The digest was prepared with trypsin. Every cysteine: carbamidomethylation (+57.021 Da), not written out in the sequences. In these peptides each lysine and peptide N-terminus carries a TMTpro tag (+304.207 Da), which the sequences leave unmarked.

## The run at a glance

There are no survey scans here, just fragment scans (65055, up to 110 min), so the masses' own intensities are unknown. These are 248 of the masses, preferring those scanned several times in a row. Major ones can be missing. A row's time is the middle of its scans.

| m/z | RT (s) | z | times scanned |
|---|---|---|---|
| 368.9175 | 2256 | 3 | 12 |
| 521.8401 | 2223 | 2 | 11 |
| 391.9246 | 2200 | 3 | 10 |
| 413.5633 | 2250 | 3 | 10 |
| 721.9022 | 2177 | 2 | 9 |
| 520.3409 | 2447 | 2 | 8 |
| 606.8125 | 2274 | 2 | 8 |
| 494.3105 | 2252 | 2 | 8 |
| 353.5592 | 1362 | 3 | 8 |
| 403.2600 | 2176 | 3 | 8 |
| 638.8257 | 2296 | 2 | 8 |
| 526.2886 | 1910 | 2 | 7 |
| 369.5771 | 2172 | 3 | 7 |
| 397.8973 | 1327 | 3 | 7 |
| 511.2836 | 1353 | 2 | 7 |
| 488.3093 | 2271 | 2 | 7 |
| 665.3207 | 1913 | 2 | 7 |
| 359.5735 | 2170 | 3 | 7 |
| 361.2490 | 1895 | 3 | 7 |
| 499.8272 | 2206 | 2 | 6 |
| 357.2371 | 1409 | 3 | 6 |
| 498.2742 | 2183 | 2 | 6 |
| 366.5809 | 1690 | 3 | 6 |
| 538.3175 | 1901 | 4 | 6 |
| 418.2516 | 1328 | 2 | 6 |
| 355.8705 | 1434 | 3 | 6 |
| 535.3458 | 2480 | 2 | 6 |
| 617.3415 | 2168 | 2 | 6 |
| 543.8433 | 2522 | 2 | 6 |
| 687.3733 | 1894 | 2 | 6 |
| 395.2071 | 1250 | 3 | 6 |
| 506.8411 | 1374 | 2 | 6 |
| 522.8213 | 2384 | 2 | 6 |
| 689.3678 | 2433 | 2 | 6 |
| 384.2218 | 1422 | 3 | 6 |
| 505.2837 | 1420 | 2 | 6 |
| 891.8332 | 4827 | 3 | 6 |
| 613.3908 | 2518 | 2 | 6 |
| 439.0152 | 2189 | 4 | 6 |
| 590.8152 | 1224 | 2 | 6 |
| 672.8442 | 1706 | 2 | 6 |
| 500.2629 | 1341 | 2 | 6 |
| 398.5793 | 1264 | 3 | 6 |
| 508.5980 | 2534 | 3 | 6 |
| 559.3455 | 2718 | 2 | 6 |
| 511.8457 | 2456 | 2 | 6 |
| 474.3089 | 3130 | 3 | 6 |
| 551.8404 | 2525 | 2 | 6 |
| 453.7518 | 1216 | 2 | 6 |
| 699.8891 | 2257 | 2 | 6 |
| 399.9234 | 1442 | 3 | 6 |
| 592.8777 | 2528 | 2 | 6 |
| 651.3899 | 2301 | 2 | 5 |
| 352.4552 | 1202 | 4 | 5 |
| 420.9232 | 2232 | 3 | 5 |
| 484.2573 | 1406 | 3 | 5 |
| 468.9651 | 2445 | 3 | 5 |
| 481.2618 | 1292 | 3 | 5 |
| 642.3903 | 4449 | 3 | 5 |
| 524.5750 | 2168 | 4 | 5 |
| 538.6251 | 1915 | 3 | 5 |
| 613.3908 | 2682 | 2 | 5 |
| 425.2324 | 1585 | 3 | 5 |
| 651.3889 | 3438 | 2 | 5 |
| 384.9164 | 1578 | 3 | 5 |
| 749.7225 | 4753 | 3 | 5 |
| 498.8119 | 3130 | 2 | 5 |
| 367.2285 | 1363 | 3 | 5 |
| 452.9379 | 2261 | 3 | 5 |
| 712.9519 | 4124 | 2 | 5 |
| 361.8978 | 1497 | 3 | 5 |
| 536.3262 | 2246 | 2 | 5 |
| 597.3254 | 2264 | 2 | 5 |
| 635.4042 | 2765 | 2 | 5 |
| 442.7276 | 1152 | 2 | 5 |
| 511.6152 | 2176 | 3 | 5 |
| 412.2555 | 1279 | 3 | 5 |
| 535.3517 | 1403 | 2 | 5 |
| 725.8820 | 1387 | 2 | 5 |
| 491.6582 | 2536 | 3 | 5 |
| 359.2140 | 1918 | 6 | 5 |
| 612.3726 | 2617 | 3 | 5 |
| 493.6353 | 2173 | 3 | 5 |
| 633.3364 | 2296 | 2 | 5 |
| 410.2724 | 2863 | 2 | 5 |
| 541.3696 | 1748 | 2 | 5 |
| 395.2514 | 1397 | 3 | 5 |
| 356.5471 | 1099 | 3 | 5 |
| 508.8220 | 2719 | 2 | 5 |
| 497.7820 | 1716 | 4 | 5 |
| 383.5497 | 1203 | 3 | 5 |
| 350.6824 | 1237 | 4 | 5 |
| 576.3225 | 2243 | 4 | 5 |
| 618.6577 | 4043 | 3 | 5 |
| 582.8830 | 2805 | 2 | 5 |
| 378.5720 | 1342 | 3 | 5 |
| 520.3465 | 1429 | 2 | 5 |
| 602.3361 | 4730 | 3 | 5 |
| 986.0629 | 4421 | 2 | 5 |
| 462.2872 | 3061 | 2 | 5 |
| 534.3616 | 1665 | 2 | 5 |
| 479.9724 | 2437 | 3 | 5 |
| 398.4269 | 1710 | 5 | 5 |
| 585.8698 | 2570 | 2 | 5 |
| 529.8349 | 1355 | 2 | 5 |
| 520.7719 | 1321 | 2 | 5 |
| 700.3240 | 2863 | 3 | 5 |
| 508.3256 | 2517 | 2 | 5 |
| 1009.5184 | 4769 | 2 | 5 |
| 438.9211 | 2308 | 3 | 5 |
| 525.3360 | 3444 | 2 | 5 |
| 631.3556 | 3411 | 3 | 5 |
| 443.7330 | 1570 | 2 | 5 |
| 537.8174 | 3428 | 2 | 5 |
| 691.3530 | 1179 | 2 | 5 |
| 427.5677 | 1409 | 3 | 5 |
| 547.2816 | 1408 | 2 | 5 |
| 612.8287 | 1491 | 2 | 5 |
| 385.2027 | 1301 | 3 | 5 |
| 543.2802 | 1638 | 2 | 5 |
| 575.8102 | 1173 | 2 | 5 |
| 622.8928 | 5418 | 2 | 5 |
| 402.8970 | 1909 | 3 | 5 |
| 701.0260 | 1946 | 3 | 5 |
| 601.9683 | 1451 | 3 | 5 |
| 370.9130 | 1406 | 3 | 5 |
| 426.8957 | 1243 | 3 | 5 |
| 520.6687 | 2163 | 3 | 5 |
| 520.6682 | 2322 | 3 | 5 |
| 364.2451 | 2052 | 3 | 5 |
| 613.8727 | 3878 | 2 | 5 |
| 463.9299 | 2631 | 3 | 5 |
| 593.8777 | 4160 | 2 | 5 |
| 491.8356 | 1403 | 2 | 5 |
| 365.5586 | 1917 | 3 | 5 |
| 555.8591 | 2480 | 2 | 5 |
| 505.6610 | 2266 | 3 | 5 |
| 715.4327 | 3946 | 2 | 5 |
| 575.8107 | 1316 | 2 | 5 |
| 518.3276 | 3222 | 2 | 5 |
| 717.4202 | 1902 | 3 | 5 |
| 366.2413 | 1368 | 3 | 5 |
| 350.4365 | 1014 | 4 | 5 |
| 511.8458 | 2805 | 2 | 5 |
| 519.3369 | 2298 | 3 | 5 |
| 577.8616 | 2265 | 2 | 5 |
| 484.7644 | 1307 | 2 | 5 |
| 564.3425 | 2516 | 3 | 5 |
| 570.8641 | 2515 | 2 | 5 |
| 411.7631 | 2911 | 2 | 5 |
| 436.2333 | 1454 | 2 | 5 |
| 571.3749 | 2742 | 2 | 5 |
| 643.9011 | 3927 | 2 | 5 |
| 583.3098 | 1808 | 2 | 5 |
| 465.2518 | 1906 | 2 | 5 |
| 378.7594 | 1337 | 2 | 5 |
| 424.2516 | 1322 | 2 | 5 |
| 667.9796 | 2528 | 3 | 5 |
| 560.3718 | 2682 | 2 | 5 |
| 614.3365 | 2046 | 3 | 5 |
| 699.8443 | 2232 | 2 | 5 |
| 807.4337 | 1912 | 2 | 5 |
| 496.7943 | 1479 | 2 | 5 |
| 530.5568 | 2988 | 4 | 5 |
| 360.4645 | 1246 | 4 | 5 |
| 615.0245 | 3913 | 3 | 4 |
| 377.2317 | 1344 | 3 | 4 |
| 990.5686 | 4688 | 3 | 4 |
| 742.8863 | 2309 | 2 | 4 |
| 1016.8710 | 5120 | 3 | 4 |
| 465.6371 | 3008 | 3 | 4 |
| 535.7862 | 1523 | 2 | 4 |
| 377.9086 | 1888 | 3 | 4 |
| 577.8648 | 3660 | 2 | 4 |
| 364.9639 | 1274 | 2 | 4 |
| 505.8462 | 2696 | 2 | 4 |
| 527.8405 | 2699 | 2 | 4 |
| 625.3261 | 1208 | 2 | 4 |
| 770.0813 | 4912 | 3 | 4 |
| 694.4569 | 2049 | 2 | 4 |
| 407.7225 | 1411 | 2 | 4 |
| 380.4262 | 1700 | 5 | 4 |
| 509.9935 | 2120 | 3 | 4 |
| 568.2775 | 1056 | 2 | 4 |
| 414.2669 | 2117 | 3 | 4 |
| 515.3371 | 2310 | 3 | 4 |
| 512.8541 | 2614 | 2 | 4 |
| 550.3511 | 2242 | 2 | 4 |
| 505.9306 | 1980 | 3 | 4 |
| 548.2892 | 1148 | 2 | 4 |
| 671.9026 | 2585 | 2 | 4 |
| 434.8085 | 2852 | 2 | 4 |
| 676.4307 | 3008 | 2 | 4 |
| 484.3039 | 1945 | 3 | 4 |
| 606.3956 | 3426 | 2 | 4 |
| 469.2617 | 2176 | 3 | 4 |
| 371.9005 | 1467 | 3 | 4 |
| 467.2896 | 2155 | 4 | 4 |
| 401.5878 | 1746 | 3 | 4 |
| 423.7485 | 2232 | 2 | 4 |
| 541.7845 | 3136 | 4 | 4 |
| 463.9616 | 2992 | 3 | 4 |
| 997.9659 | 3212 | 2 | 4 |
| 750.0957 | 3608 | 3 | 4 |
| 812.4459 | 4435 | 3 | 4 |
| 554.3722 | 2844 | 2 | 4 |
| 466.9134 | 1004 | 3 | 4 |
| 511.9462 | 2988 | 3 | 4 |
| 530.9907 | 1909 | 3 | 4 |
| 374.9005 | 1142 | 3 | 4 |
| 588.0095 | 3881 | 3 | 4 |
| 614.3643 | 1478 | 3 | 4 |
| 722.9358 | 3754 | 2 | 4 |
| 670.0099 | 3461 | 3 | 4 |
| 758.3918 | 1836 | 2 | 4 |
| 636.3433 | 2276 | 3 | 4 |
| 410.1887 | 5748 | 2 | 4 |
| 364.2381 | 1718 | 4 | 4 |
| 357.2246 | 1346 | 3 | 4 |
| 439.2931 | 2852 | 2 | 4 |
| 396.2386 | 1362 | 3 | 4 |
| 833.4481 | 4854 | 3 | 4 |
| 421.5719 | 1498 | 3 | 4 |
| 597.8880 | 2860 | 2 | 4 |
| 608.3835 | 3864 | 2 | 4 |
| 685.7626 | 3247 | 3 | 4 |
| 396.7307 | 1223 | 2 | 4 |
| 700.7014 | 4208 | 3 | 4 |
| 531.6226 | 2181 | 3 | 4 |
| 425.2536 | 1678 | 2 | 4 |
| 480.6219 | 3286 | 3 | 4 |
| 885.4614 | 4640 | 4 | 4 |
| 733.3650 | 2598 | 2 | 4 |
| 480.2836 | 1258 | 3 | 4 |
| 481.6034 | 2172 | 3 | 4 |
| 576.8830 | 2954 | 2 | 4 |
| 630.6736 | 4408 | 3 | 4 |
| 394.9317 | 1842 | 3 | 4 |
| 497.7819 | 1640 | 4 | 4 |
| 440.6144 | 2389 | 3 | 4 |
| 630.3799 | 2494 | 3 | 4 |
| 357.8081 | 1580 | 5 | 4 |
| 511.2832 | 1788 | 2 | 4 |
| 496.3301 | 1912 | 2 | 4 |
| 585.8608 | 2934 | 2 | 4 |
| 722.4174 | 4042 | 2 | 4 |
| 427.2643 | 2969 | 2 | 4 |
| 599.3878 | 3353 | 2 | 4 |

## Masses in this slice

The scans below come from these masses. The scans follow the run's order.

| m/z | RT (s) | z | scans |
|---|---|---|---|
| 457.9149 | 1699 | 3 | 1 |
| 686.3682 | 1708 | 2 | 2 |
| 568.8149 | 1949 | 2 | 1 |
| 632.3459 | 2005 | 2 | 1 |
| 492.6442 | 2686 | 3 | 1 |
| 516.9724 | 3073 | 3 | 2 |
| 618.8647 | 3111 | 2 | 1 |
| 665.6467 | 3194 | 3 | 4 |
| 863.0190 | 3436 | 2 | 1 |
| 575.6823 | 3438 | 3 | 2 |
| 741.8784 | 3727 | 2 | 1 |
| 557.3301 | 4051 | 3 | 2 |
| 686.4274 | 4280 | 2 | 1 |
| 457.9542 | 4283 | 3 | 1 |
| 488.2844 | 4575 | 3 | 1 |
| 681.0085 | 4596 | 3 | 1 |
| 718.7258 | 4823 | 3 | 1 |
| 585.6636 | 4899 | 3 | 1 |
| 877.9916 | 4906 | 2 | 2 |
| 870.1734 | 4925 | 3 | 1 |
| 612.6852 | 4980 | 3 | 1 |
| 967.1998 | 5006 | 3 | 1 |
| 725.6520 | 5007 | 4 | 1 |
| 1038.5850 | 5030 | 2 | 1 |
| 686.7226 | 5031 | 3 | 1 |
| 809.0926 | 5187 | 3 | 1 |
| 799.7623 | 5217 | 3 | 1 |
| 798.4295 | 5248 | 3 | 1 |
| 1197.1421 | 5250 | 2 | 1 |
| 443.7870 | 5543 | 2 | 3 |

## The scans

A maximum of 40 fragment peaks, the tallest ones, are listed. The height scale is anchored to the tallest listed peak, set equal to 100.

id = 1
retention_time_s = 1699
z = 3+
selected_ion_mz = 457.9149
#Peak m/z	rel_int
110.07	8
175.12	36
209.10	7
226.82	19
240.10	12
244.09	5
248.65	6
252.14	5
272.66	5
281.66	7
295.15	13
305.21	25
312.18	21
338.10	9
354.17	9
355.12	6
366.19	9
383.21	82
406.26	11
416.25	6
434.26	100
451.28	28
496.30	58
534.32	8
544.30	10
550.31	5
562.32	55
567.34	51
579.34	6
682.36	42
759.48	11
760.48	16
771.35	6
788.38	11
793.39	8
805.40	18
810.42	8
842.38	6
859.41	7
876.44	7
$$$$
Ion assignments:
- 175.12: y1
- 312.18: y2
- 383.21: y3
- 496.30: y4
- 248.65: y4 2+
- 567.34: y5
- 682.36: y6
- 810.42: y7
- 434.26: b1
- 562.32: b2
- 805.40: b4
- 876.44: b5
- 295.15: y2-NH3
- 366.19: y3-NH3
- 550.31: y5-NH3
- 793.39: y7-NH3
- 544.30: b2-H2O
- 788.38: b4-NH3
- 859.41: b5-NH3
- 406.26: a1
- 534.32: a2
- 209.10: int. AH
- 244.09: int. QD
- 110.07: immonium H
- 305.21: tag ion
Proposed peptides:
1. EQQDALAHR: 99%

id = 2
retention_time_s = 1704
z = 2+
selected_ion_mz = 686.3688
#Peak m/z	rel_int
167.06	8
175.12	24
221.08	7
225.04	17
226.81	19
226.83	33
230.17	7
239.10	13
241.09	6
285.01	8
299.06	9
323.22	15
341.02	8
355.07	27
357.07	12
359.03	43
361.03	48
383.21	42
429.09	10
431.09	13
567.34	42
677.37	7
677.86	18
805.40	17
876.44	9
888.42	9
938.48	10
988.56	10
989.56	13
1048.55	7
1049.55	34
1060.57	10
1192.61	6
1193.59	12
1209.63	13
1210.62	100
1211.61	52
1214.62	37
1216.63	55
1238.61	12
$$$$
The same neutral mass as scan 1, in a different charge state and at about the same time. Recurring here: scan 1's b4, b5, y1, y3 and y5.
Ion assignments:
- 175.12: y1
- 383.21: y3
- 567.34: y5
- 938.48: y8
- 805.40: b4
- 876.44: b5
- 677.37: parent-H2O 2+
Proposed peptides:
1. EQQDALAHR: 99%

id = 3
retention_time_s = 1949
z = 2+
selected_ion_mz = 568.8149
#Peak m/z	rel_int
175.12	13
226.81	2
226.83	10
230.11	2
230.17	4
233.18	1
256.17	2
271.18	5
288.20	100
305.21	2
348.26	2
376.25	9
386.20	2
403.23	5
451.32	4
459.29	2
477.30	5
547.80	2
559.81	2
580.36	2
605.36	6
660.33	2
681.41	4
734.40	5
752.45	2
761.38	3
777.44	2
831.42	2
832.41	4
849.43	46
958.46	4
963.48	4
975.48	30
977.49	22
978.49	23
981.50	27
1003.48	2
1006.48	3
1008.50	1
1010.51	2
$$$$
Ion assignments:
- 175.12: y1
- 288.20: y2
- 403.23: y3
- 660.33: y5
- 761.38: y6
- 376.25: b1
- 477.30: b2
- 605.36: b3
- 734.40: b4
- 849.43: b5
- 271.18: y2-NH3
- 386.20: y3-NH3
- 459.29: b2-H2O
- 831.42: b5-H2O
- 832.41: b5-NH3
- 348.26: a1
- 559.81: parent-H2O 2+
- 230.11: int. TQ
- 305.21: tag ion
Proposed peptides:
1. ATQEDLR: 99%

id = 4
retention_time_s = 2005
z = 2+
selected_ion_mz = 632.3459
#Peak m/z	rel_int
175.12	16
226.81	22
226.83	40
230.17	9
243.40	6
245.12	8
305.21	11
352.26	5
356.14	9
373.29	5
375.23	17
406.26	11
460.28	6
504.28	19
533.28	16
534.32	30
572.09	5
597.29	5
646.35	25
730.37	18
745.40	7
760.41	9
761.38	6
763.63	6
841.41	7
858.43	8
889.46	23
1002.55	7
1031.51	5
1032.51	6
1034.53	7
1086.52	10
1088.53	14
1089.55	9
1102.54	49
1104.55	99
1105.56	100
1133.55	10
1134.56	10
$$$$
Ion assignments:
- 175.12: y1
- 375.23: y3
- 504.28: y4
- 730.37: y6
- 858.43: y7
- 406.26: b1
- 534.32: b2
- 760.41: b4
- 889.46: b5
- 1002.55: b6
- 245.12: y2-NH3
- 841.41: y7-NH3
- 356.14: int. PEE
- 305.21: tag ion
Proposed peptides:
1. TQPEEISR: 99%

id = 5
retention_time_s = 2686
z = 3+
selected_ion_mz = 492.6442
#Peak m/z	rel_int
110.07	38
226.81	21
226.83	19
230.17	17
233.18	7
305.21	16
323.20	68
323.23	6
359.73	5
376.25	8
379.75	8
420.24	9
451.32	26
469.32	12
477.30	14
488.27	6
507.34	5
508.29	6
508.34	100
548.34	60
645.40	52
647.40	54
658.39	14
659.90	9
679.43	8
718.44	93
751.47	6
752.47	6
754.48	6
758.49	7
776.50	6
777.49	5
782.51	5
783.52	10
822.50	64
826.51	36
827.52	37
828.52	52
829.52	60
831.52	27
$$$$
Ion assignments:
- 451.32: y1
- 508.34: y2
- 645.40: y3
- 323.20: y3 2+
- 758.49: y4
- 379.75: y4 2+
- 829.52: y5
- 376.25: b1
- 477.30: b2
- 548.34: b3
- 647.40: b4
- 718.44: b5
- 831.52: b6
- 110.07: immonium H
- 305.21: tag ion
Proposed peptides:
1. ATAVAIHGK: 99%

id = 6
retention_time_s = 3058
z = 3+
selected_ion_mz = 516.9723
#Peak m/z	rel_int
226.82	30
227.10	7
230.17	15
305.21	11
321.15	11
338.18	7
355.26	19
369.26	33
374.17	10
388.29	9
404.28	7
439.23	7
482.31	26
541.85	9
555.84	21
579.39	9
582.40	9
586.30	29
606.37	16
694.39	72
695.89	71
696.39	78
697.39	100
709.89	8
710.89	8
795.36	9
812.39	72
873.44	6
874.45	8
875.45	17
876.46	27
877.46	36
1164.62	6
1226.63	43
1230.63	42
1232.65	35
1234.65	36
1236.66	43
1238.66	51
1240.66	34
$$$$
Ion assignments:
- 338.18: y2
- 439.23: y3
- 586.30: y4
- 812.39: y6
- 369.26: b1 2+
- 482.31: b3 2+
- 555.84: b4 2+
- 606.37: b5 2+
- 321.15: y2-NH3
- 795.36: y6-NH3
- 374.17: int. PEF
- 305.21: tag ion
Proposed peptides:
1. KPEFTYR: 98%

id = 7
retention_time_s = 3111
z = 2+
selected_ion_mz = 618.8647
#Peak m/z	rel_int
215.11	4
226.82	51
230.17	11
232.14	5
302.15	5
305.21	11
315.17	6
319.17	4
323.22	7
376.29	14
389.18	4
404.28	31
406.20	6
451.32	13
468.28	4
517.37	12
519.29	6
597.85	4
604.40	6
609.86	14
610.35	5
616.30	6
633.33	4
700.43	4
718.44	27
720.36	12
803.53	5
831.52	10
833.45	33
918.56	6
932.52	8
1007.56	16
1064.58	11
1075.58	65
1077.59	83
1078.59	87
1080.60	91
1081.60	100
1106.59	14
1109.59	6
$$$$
Ion assignments:
- 232.14: y2
- 319.17: y3
- 406.20: y4
- 519.29: y5
- 633.33: y6
- 720.36: y7
- 833.45: y8
- 404.28: b1
- 517.37: b2
- 604.40: b3
- 718.44: b4
- 831.52: b5
- 918.56: b6
- 215.11: y2-NH3
- 302.15: y3-NH3
- 389.18: y4-NH3
- 616.30: y6-NH3
- 700.43: b4-H2O
- 376.29: a1
- 803.53: a5
- 609.86: parent-H2O 2+
- 610.35: parent-NH3 2+
- 315.17: int. ISN
- 305.21: tag ion
Proposed peptides:
1. VISNLSSGR: 99%

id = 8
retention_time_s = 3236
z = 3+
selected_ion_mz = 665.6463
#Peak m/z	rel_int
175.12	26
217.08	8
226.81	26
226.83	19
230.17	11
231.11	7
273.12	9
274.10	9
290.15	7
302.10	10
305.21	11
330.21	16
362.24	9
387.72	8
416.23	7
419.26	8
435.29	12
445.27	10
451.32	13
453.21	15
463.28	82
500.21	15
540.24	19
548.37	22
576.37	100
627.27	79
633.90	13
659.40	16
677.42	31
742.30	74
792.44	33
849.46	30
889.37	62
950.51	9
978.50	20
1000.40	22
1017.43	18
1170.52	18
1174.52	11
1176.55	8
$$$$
Ion assignments:
- 175.12: y1
- 290.15: y2
- 453.21: y3
- 540.24: y4
- 627.27: y5
- 742.30: y6
- 889.37: y7
- 1017.43: y8
- 362.24: b1
- 463.28: b2
- 576.37: b3
- 677.42: b4
- 792.44: b5
- 849.46: b6
- 978.50: b7
- 273.12: y2-NH3
- 1000.40: y8-NH3
- 500.21: y8-H2O 2+
- 445.27: b2-H2O
- 659.40: b4-H2O
- 435.29: a2
- 548.37: a3
- 950.51: a7
- 217.08: int. TN(deam)
- 274.10: int. TN(deam)G
- 302.10: int. N(deam)GE
- 305.21: tag ion
Proposed peptides:
1. GTLTN(deam)GEQFDSSYDR: 99%

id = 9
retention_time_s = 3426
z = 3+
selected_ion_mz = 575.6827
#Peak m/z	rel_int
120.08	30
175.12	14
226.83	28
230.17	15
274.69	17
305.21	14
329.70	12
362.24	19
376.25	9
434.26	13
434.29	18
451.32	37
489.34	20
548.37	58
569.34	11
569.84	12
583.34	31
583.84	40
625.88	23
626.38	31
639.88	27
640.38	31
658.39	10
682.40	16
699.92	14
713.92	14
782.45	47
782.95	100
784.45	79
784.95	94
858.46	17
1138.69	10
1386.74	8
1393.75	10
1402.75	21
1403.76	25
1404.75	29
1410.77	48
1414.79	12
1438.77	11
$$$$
Ion assignments:
- 175.12: y1
- 434.29: y4 2+
- 1138.69: y7
- 682.40: y9 2+
- 362.24: b1
- 658.39: b4
- 858.46: b6
- 569.34: b3-H2O
- 640.38: b4-H2O
- 120.08: immonium F
- 305.21: tag ion
Proposed peptides:
1. GPQAAEIFKR: 99%

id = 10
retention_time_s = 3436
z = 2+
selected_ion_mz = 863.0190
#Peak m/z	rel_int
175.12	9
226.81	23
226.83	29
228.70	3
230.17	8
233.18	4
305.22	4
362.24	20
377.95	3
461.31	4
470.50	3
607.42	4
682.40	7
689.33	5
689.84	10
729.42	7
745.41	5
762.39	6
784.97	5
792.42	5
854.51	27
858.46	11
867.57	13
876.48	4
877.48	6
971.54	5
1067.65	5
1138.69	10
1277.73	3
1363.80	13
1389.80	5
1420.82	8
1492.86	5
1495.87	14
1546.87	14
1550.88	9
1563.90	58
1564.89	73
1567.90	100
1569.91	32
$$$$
The same neutral mass as scan 9, in a different charge state and at about the same time. The peaks in common include scan 9's b1, b6, y1, y7 and y9 2+.
Ion assignments:
- 175.12: y1
- 607.42: y2
- 867.57: y4
- 1067.65: y6
- 1138.69: y7
- 1363.80: y9
- 682.40: y9 2+
- 362.24: b1
- 729.42: b5
- 858.46: b6
- 971.54: b7
- 854.51: parent-NH3 2+
- 305.22: tag ion
Proposed peptides:
1. GPQAAEIFKR: 99%

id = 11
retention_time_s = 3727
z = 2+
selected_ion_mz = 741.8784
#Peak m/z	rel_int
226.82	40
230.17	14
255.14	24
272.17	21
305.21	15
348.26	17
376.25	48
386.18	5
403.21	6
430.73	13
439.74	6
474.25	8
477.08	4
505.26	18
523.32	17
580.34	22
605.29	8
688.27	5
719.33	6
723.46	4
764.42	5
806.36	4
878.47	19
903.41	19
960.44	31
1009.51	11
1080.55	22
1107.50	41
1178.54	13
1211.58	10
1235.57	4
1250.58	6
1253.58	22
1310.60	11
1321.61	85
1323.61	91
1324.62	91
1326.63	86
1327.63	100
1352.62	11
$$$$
Ion assignments:
- 272.17: y2
- 403.21: y3
- 474.25: y4
- 605.29: y5
- 719.33: y6
- 806.36: y7
- 903.41: y8
- 960.44: y9
- 1107.50: y10
- 376.25: b1
- 523.32: b2
- 580.34: b3
- 764.42: b5
- 878.47: b6
- 1009.51: b7
- 1080.55: b8
- 1211.58: b9
- 255.14: y2-NH3
- 386.18: y3-NH3
- 348.26: a1
- 305.21: tag ion
Proposed peptides:
1. AFGPSNMAMPR: 99%

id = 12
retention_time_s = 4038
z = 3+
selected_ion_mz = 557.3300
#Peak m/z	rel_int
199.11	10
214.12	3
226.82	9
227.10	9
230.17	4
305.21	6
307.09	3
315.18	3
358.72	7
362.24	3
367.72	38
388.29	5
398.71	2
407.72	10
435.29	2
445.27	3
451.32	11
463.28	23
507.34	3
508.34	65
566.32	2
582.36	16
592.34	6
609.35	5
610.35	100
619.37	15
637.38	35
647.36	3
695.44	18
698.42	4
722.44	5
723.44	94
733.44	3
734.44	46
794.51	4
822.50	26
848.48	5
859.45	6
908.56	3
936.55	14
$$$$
Ion assignments:
- 451.32: y1
- 508.34: y2
- 637.38: y3
- 734.44: y4
- 367.72: y4 2+
- 848.48: y5
- 362.24: b1
- 463.28: b2
- 610.35: b3
- 723.44: b4
- 822.50: b5
- 936.55: b6
- 619.37: y3-H2O
- 358.72: y4-H2O 2+
- 445.27: b2-H2O
- 592.34: b3-H2O
- 435.29: a2
- 582.36: a3
- 695.44: a4
- 794.51: a5
- 908.56: a6
- 199.11: int. PE-CO
- 214.12: int. VN
- 227.10: int. PE
- 305.21: tag ion
Proposed peptides:
1. GTFLVNPEGK: 99%

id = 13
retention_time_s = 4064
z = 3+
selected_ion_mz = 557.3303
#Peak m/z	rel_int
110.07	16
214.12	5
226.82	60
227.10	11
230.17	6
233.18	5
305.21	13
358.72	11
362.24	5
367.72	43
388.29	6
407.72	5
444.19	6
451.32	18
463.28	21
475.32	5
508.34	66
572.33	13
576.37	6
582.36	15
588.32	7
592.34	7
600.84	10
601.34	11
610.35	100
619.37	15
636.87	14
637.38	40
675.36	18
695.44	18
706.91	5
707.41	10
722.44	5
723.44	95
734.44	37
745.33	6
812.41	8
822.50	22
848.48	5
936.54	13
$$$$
The same precursor as scan 12 and at about the same time. The peaks in common include scan 12's b5, b6, y1, y2, y3, y4, y4 2+ and y5.
Ion assignments:
- 451.32: y1
- 508.34: y2
- 637.38: y3
- 734.44: y4
- 367.72: y4 2+
- 848.48: y5
- 362.24: b1
- 463.28: b2
- 610.35: b3
- 723.44: b4
- 822.50: b5
- 936.54: b6
- 619.37: y3-H2O
- 358.72: y4-H2O 2+
- 592.34: b3-H2O
- 582.36: a3
- 695.44: a4
- 214.12: int. VN
- 227.10: int. PE
- 305.21: tag ion
Proposed peptides:
1. GTFLVNPEGK: 99%

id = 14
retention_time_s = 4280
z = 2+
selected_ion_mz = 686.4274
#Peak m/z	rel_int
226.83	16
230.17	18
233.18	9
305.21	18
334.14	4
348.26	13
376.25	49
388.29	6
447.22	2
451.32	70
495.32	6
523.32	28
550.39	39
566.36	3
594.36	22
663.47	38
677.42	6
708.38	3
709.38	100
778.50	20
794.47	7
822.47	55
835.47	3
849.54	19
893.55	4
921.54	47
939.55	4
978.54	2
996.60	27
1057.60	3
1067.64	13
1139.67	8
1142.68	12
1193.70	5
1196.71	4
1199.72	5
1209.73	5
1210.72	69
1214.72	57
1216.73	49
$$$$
Ion assignments:
- 451.32: y1
- 550.39: y2
- 663.47: y3
- 778.50: y4
- 849.54: y5
- 996.60: y6
- 376.25: b1
- 523.32: b2
- 594.36: b3
- 709.38: b4
- 822.47: b5
- 921.54: b6
- 348.26: a1
- 495.32: a2
- 566.36: a3
- 794.47: a5
- 893.55: a6
- 677.42: parent-H2O 2+
- 334.14: int. FAD
- 447.22: int. FADI
- 305.21: tag ion
Proposed peptides:
1. AFADIVK: 99%

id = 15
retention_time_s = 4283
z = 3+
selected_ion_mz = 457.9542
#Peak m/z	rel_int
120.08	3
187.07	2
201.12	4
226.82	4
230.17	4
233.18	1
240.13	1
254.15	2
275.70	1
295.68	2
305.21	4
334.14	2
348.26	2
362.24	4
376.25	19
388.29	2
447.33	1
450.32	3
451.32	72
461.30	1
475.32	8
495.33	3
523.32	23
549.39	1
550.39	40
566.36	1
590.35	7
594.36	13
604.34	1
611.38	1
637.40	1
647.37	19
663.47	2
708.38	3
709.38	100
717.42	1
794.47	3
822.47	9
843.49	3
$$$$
Same neutral mass as scan 14, at another charge and at about the same time. The peaks in common include that scan's b1, b2, b3, b4, b5, y1, y2 and y3.
Ion assignments:
- 451.32: y1
- 550.39: y2
- 275.70: y2 2+
- 663.47: y3
- 376.25: b1
- 523.32: b2
- 594.36: b3
- 709.38: b4
- 822.47: b5
- 348.26: a1
- 495.33: a2
- 566.36: a3
- 794.47: a5
- 187.07: int. AD
- 334.14: int. FAD
- 120.08: immonium F
- 305.21: tag ion
Proposed peptides:
1. AFADIVK: 99%

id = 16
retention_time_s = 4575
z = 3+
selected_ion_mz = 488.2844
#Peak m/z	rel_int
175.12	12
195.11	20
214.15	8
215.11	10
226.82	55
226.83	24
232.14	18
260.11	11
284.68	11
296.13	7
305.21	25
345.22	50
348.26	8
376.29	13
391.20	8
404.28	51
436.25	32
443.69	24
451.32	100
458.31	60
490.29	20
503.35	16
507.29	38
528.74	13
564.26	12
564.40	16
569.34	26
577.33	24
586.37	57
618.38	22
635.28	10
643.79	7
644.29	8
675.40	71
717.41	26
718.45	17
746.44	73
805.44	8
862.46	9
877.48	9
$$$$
Ion assignments:
- 175.12: y1
- 232.14: y2
- 345.22: y3
- 458.31: y4
- 586.37: y5
- 717.41: y6
- 404.28: b1
- 503.35: b2
- 618.38: b3
- 675.40: b4
- 746.44: b5
- 877.48: b6
- 215.11: y2-NH3
- 569.34: y5-NH3
- 376.29: a1
- 260.11: int. MQ
- 305.21: tag ion
Proposed peptides:
1. VVDGAMQIIGR: 99%

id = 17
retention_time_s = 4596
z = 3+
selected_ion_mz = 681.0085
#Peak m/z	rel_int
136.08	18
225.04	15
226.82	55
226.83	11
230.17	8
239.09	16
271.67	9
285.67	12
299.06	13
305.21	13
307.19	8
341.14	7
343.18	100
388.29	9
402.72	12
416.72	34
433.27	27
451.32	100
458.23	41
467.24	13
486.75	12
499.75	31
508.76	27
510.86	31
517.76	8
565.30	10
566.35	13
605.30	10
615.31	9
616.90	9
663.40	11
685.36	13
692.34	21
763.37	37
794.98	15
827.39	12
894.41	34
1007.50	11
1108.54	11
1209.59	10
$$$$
Ion assignments:
- 458.23: y4
- 605.30: y5
- 692.34: y6
- 763.37: y7
- 894.41: y8
- 1007.50: y9
- 1108.54: y10
- 1209.59: y11
- 433.27: b1
- 285.67: b2 2+
- 685.36: b3
- 343.18: b3 2+
- 416.72: b4 2+
- 467.24: b5 2+
- 517.76: b6 2+
- 508.76: b6-H2O 2+
- 565.30: b7-H2O 2+
- 305.21: tag ion
Proposed peptides:
1. QHDFTTLMASFGPER: 99%

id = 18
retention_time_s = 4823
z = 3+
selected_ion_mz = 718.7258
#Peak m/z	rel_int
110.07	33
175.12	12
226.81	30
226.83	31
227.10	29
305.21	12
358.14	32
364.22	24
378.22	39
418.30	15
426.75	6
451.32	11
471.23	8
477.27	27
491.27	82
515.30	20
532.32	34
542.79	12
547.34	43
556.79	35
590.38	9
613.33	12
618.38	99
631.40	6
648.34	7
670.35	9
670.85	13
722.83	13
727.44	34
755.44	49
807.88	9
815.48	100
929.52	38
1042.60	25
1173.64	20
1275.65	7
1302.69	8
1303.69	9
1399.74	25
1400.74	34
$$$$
Ion assignments:
- 175.12: y1
- 532.32: y4
- 631.40: y5
- 815.48: y7
- 929.52: y8
- 1042.60: y9
- 1173.64: y10
- 1302.69: y11
- 1399.74: y12
- 418.30: b1
- 547.34: b2
- 618.38: b3
- 755.44: b4
- 378.22: b4 2+
- 426.75: b5 2+
- 491.27: b6 2+
- 556.79: b7 2+
- 613.33: b8 2+
- 670.35: b9 2+
- 515.30: y4-NH3
- 590.38: a3
- 727.44: a4
- 227.10: int. PE
- 358.14: int. PEM
- 471.23: int. PEML
- 110.07: immonium H
- 305.21: tag ion
- 670.85: b9 2+ isotope
- 1303.69: y11 isotope
- 1400.74: y12 isotope
Proposed peptides:
1. LQ(deam)AHPEMLNPSVPLFR: 99%

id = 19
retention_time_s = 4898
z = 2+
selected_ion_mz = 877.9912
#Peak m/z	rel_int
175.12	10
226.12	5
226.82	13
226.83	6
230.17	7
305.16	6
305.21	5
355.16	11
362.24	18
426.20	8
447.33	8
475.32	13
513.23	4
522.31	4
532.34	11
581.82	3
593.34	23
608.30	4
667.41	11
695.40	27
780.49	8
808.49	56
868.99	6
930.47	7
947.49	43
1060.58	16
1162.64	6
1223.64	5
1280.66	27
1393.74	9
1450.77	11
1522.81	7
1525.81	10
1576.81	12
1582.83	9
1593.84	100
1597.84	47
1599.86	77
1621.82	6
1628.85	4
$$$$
Ion assignments:
- 175.12: y1
- 522.31: y4
- 593.34: y5
- 947.49: y8
- 1060.58: y9
- 1223.64: y10
- 1280.66: y11
- 1393.74: y12
- 362.24: b1
- 475.32: b2
- 532.34: b3
- 695.40: b4
- 808.49: b5
- 1162.64: b8
- 305.16: y2-NH3
- 930.47: y8-NH3
- 447.33: a2
- 667.41: a4
- 780.49: a5
- 868.99: parent-H2O 2+
- 226.12: int. PQ
- 355.16: int. PQE
- 426.20: int. PQEA
- 513.23: int. PQEAS
- 305.21: tag ion
Proposed peptides:
1. GIGYLPQEASIFR: 99%

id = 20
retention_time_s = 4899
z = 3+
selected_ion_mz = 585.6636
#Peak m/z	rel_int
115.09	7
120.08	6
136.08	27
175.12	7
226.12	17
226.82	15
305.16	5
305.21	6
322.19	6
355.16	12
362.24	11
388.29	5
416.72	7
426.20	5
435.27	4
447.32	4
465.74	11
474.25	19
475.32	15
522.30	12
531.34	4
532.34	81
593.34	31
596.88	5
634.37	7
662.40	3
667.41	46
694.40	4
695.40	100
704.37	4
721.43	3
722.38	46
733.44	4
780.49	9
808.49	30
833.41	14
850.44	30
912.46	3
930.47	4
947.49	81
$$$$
Same neutral mass as scan 19, at another charge and at about the same time. The peaks in common include that scan's b2, b3, b4, b5, y1, y4, y5 and y8.
Ion assignments:
- 175.12: y1
- 322.19: y2
- 435.27: y3
- 522.30: y4
- 593.34: y5
- 722.38: y6
- 850.44: y7
- 947.49: y8
- 474.25: y8 2+
- 362.24: b1
- 475.32: b2
- 532.34: b3
- 695.40: b4
- 808.49: b5
- 305.16: y2-NH3
- 704.37: y6-H2O
- 833.41: y7-NH3
- 416.72: y7-H2O 2+
- 930.47: y8-NH3
- 465.74: y8-NH3 2+
- 447.32: a2
- 667.41: a4
- 780.49: a5
- 226.12: int. PQ
- 355.16: int. PQE
- 426.20: int. PQEA
- 120.08: immonium F
- 136.08: immonium Y
- 305.21: tag ion
Proposed peptides:
1. GIGYLPQEASIFR: 99%

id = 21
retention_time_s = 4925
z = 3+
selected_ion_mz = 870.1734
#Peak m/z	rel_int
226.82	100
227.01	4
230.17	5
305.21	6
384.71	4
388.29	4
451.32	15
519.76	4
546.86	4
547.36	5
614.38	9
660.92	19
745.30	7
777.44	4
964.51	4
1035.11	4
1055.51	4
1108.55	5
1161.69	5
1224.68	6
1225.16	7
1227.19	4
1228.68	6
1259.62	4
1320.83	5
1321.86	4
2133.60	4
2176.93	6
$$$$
Ion assignments:
- 451.32: y1
- 614.38: y2
- 777.44: y3
- 546.86: b4 2+
- 1320.83: b6
- 660.92: b6 2+
- 305.21: tag ion
- 547.36: b4 2+ isotope
Proposed peptides:
1. KILELDIPDGEYYK: 90%

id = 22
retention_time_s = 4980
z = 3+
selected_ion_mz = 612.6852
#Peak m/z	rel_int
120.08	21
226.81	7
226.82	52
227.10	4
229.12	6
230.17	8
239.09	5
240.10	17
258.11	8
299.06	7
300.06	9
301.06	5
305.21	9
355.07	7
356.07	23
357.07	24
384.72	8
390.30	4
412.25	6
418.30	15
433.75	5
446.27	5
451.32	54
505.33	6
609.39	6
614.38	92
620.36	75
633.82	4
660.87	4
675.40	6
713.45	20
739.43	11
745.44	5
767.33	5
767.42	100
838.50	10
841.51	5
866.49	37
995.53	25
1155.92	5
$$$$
Ion assignments:
- 451.32: y1
- 614.38: y2
- 713.45: y3
- 841.51: y4
- 418.30: b1
- 505.33: b2
- 620.36: b3
- 767.42: b4
- 866.49: b5
- 995.53: b6
- 390.30: a1
- 739.43: a4
- 838.50: a5
- 229.12: int. VE
- 240.10: int. EQ-H2O
- 258.11: int. EQ
- 120.08: immonium F
- 305.21: tag ion
Proposed peptides:
1. LSDFVEQVYK: 99%

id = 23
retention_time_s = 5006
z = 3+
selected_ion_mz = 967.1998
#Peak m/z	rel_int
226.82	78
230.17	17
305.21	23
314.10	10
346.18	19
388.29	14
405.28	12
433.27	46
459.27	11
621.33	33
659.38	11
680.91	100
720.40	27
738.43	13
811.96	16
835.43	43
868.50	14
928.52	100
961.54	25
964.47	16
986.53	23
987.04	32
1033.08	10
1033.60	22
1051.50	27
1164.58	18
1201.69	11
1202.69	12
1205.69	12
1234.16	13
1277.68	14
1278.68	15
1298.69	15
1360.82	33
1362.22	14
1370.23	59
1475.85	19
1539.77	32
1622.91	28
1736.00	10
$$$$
Ion assignments:
- 346.18: y3
- 459.27: y4
- 659.38: y6
- 928.52: y9
- 1360.82: y10
- 680.91: y10 2+
- 1475.85: y11
- 738.43: y11 2+
- 1622.91: y12
- 811.96: y12 2+
- 1736.00: y13
- 868.50: y13 2+
- 1033.08: y16 2+
- 1234.16: y20 2+
- 433.27: b1
- 621.33: b3
- 720.40: b4
- 835.43: b5
- 964.47: b6
- 1051.50: b7
- 1164.58: b8
- 1277.68: b9
- 1539.77: b11
- 986.53: b12 2+
- 405.28: a1
- 305.21: tag ion
- 987.04: b12 2+ isotope
- 1278.68: b9 isotope
Proposed peptides:
1. QGMVDESLLFDKPATSLIGNR: 99%

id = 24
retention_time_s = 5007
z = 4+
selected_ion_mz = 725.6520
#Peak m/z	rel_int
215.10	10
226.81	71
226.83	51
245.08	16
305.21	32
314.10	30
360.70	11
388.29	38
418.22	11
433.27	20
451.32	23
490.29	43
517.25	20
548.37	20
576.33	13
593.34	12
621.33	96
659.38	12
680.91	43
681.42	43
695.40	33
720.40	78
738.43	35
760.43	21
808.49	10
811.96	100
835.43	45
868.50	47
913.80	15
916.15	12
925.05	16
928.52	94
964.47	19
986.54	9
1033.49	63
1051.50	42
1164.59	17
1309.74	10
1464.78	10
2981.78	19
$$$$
Same neutral mass as scan 23, at another charge and at about the same time. The peaks in common include scan 23's b8, b12 2+, y6, y9, y10 2+, y11 2+, y12 2+ and y13 2+.
Ion assignments:
- 659.38: y6
- 760.43: y7
- 928.52: y9
- 680.91: y10 2+
- 738.43: y11 2+
- 811.96: y12 2+
- 868.50: y13 2+
- 925.05: y14 2+
- 433.27: b1
- 490.29: b2
- 621.33: b3
- 720.40: b4
- 835.43: b5
- 964.47: b6
- 1051.50: b7
- 1164.59: b8
- 986.54: b12 2+
- 1033.49: b7-H2O
- 593.34: a3
- 215.10: int. VD
- 245.08: int. DE
- 695.40: int. FDK
- 808.49: int. LFDK
- 305.21: tag ion
- 681.42: y10 2+ isotope
Proposed peptides:
1. QGMVDESLLFDKPATSLIGNR: 99%

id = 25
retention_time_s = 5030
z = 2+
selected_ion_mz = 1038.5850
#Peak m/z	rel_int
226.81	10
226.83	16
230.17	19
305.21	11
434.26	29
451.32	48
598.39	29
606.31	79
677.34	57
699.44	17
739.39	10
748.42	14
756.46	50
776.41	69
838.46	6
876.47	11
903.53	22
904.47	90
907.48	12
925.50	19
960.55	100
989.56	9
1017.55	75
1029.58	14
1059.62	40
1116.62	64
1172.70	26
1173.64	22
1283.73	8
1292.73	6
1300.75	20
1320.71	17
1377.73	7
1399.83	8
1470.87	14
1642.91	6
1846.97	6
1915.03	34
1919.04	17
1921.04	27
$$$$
Ion assignments:
- 451.32: y1
- 598.39: y2
- 699.44: y3
- 756.46: y4
- 903.53: y5
- 960.55: y6
- 1059.62: y7
- 1172.70: y8
- 1300.75: y9
- 1399.83: y10
- 1470.87: y11
- 1642.91: y13
- 434.26: b1
- 606.31: b3
- 677.34: b4
- 776.41: b5
- 904.47: b6
- 1017.55: b7
- 1116.62: b8
- 1173.64: b9
- 1320.71: b10
- 1377.73: b11
- 1283.73: y9-NH3
- 748.42: a5
- 876.47: a6
- 989.56: a7
- 1029.58: parent-H2O 2+
- 305.21: tag ion
Proposed peptides:
1. EGDAVQLVGFGTFK: 99%

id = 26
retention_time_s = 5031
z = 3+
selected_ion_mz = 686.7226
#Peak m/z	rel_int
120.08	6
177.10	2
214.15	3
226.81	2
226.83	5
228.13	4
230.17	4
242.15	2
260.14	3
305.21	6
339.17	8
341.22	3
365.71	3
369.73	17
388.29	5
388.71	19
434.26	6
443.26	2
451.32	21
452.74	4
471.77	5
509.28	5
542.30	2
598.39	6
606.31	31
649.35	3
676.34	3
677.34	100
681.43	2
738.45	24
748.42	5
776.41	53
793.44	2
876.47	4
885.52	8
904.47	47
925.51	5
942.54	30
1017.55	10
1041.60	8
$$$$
Against scan 25, this peptide measures about 18.01 Da lighter. Recurring here: that scan's b1, b3, b4, b5, b6, b7, y1 and y2. Shifted by that mass: that scan's y3 to 681.43, y4 to 738.45, y5 to 885.52, y6 to 942.54, y7 to 1041.60.
Ion assignments:
- 451.32: y1
- 598.39: y2
- 681.43: y3
- 341.22: y3 2+
- 738.45: y4
- 369.73: y4 2+
- 885.52: y5
- 443.26: y5 2+
- 942.54: y6
- 471.77: y6 2+
- 1041.60: y7
- 542.30: y13 3+
- 434.26: b1
- 606.31: b3
- 677.34: b4
- 776.41: b5
- 904.47: b6
- 1017.55: b7
- 925.51: y6-NH3
- 649.35: a4
- 748.42: a5
- 876.47: a6
- 214.15: int. QL-CO
- 228.13: int. VQ
- 242.15: int. QL
- 120.08: immonium F
- 305.21: tag ion
Proposed peptides:
1. EGDAVQLVGFGT(-h2o)FK: 90%

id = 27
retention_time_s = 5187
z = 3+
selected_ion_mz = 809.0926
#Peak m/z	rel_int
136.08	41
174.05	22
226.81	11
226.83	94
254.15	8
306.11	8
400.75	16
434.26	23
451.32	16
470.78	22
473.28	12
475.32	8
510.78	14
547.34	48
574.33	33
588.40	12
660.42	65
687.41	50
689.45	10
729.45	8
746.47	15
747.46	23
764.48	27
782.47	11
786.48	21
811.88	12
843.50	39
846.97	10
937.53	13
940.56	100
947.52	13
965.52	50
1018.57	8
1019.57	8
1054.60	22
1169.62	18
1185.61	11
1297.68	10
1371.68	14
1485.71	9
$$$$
Ion assignments:
- 473.28: y4
- 574.33: y5
- 687.41: y6
- 786.48: y7
- 843.50: y8
- 940.56: y9
- 470.78: y9 2+
- 1054.60: y10
- 1169.62: y11
- 1297.68: y13
- 434.26: b1
- 547.34: b2
- 660.42: b3
- 747.46: b4
- 965.52: b5
- 1185.61: b7
- 1371.68: b9
- 1485.71: b10
- 729.45: b4-H2O
- 947.52: b5-H2O
- 937.53: a5
- 254.15: int. PGV
- 306.11: int. SW(diox)
- 136.08: immonium Y
Proposed peptides:
1. EILSW(diox)YGADNPGVLTNLAR: 90%

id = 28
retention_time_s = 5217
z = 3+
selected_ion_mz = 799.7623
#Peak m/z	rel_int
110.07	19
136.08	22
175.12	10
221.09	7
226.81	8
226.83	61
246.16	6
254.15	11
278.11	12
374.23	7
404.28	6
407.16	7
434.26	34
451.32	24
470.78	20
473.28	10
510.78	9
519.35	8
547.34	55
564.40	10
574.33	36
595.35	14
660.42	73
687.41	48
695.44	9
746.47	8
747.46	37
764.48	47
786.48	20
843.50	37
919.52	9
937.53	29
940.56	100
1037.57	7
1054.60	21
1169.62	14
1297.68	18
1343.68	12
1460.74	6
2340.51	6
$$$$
Compared with scan 27, the neutral mass is about 27.99 Da lighter. Shared peaks include scan 27's y6, y7, y8, y9, y9 2+, y10, y11 and y13. Shifted by that mass: scan 27's b5 to 937.53, b9 to 1343.68.
Ion assignments:
- 175.12: y1
- 246.16: y2
- 473.28: y4
- 574.33: y5
- 687.41: y6
- 786.48: y7
- 843.50: y8
- 940.56: y9
- 470.78: y9 2+
- 1054.60: y10
- 1169.62: y11
- 1297.68: y13
- 1460.74: y14
- 434.26: b1
- 547.34: b2
- 660.42: b3
- 747.46: b4
- 937.53: b5
- 1343.68: b9
- 1037.57: y10-NH3
- 919.52: b5-H2O
- 519.35: a2
- 221.09: int. YG
- 254.15: int. PGV
- 278.11: int. SW(kyn)
- 407.16: int. YGAD
- 136.08: immonium Y
Proposed peptides:
1. EILSW(kyn)YGADNPGVLTNLAR: 90%

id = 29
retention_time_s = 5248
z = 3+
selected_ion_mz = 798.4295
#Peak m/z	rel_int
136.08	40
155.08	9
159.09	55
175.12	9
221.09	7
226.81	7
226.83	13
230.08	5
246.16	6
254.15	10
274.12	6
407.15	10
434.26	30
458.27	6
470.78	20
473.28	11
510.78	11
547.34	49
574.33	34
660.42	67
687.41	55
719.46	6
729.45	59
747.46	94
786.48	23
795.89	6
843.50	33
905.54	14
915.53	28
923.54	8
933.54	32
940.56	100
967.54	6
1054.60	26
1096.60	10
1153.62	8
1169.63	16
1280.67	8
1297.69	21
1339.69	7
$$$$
Relative to scan 28, the neutral mass is about 4.00 Da lighter. Recurring here: that scan's y6, y7, y8, y9, y9 2+, y10, y11 and y13. Moved by the same mass: scan 28's b5 to 933.54, b9 to 1339.69.
Ion assignments:
- 175.12: y1
- 246.16: y2
- 473.28: y4
- 574.33: y5
- 687.41: y6
- 786.48: y7
- 843.50: y8
- 940.56: y9
- 470.78: y9 2+
- 1054.60: y10
- 1169.63: y11
- 1297.69: y13
- 434.26: b1
- 547.34: b2
- 660.42: b3
- 747.46: b4
- 933.54: b5
- 1096.60: b6
- 1153.62: b7
- 1339.69: b9
- 923.54: y9-NH3
- 1280.67: y13-NH3
- 729.45: b4-H2O
- 915.53: b5-H2O
- 719.46: a4
- 905.54: a5
- 155.08: int. PG
- 221.09: int. YG
- 230.08: int. DN
- 254.15: int. PGV
- 274.12: int. SW
- 407.15: int. YGAD
- 136.08: immonium Y
- 159.09: immonium W
Proposed peptides:
1. EILSWYGADNPGVLTNLAR: 99%

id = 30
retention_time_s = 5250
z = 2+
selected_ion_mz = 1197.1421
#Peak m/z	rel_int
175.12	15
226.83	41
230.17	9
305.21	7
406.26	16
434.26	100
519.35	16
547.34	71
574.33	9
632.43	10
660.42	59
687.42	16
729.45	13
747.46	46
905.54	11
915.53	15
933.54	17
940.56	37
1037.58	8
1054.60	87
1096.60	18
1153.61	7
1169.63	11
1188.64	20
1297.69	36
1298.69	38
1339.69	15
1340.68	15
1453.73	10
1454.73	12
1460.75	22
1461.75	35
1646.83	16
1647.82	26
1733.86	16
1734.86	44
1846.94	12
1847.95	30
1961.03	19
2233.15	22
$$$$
The same neutral mass as scan 29, in a different charge state and at about the same time. Recurring here: scan 29's b9, y1, y5, y6, y9, y10, y11 and y13.
Ion assignments:
- 175.12: y1
- 574.33: y5
- 687.42: y6
- 940.56: y9
- 1054.60: y10
- 1169.63: y11
- 1297.69: y13
- 1460.75: y14
- 1646.83: y15
- 1733.86: y16
- 1846.94: y17
- 434.26: b1
- 547.34: b2
- 660.42: b3
- 747.46: b4
- 933.54: b5
- 1096.60: b6
- 1153.61: b7
- 1339.69: b9
- 1453.73: b10
- 1037.58: y10-NH3
- 729.45: b4-H2O
- 915.53: b5-H2O
- 406.26: a1
- 519.35: a2
- 632.43: a3
- 905.54: a5
- 1188.64: parent-NH3 2+
- 305.21: tag ion
- 1298.69: y13 isotope
- 1340.68: b9 isotope
- 1454.73: b10 isotope
- 1461.75: y14 isotope
Proposed peptides:
1. EILSWYGADNPGVLTNLAR: 99%

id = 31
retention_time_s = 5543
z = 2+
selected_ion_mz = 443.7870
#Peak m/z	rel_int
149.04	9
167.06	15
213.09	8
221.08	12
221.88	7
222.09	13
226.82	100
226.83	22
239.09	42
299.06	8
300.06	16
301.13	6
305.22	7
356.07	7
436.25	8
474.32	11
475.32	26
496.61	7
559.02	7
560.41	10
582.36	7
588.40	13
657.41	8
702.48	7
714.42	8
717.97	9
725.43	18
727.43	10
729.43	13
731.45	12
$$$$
Ion assignments: none made
Proposed peptides: none found

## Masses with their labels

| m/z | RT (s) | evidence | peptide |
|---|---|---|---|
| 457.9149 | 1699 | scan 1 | EQQDALAHR |
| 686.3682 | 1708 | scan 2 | EQQDALAHR |
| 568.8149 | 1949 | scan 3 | ATQEDLR |
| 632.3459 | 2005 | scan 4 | TQPEEISR |
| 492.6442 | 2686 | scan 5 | ATAVAIHGK |
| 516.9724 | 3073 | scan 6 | KPEFTYR |
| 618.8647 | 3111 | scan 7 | VISNLSSGR |
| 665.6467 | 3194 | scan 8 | GTLTN(deam)GEQFDSSYDR |
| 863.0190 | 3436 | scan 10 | GPQAAEIFKR |
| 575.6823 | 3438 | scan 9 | GPQAAEIFKR |
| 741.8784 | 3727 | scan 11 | AFGPSNMAMPR |
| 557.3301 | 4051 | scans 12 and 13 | GTFLVNPEGK |
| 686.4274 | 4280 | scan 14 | AFADIVK |
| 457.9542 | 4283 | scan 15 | AFADIVK |
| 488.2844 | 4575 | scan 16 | VVDGAMQIIGR |
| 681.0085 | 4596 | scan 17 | QHDFTTLMASFGPER |
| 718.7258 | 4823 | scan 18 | LQ(deam)AHPEMLNPSVPLFR |
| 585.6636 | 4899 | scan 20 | GIGYLPQEASIFR |
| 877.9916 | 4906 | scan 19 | GIGYLPQEASIFR |
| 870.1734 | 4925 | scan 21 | KILELDIPDGEYYK |
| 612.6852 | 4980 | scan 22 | LSDFVEQVYK |
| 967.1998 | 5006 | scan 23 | QGMVDESLLFDKPATSLIGNR |
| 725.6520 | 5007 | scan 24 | QGMVDESLLFDKPATSLIGNR |
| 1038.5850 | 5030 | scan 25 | EGDAVQLVGFGTFK |
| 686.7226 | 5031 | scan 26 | EGDAVQLVGFGT(-h2o)FK |
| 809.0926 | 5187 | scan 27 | EILSW(diox)YGADNPGVLTNLAR |
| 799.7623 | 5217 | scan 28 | EILSW(kyn)YGADNPGVLTNLAR |
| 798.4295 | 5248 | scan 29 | EILSWYGADNPGVLTNLAR |
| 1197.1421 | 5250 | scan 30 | EILSWYGADNPGVLTNLAR |
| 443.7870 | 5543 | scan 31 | unlabelled |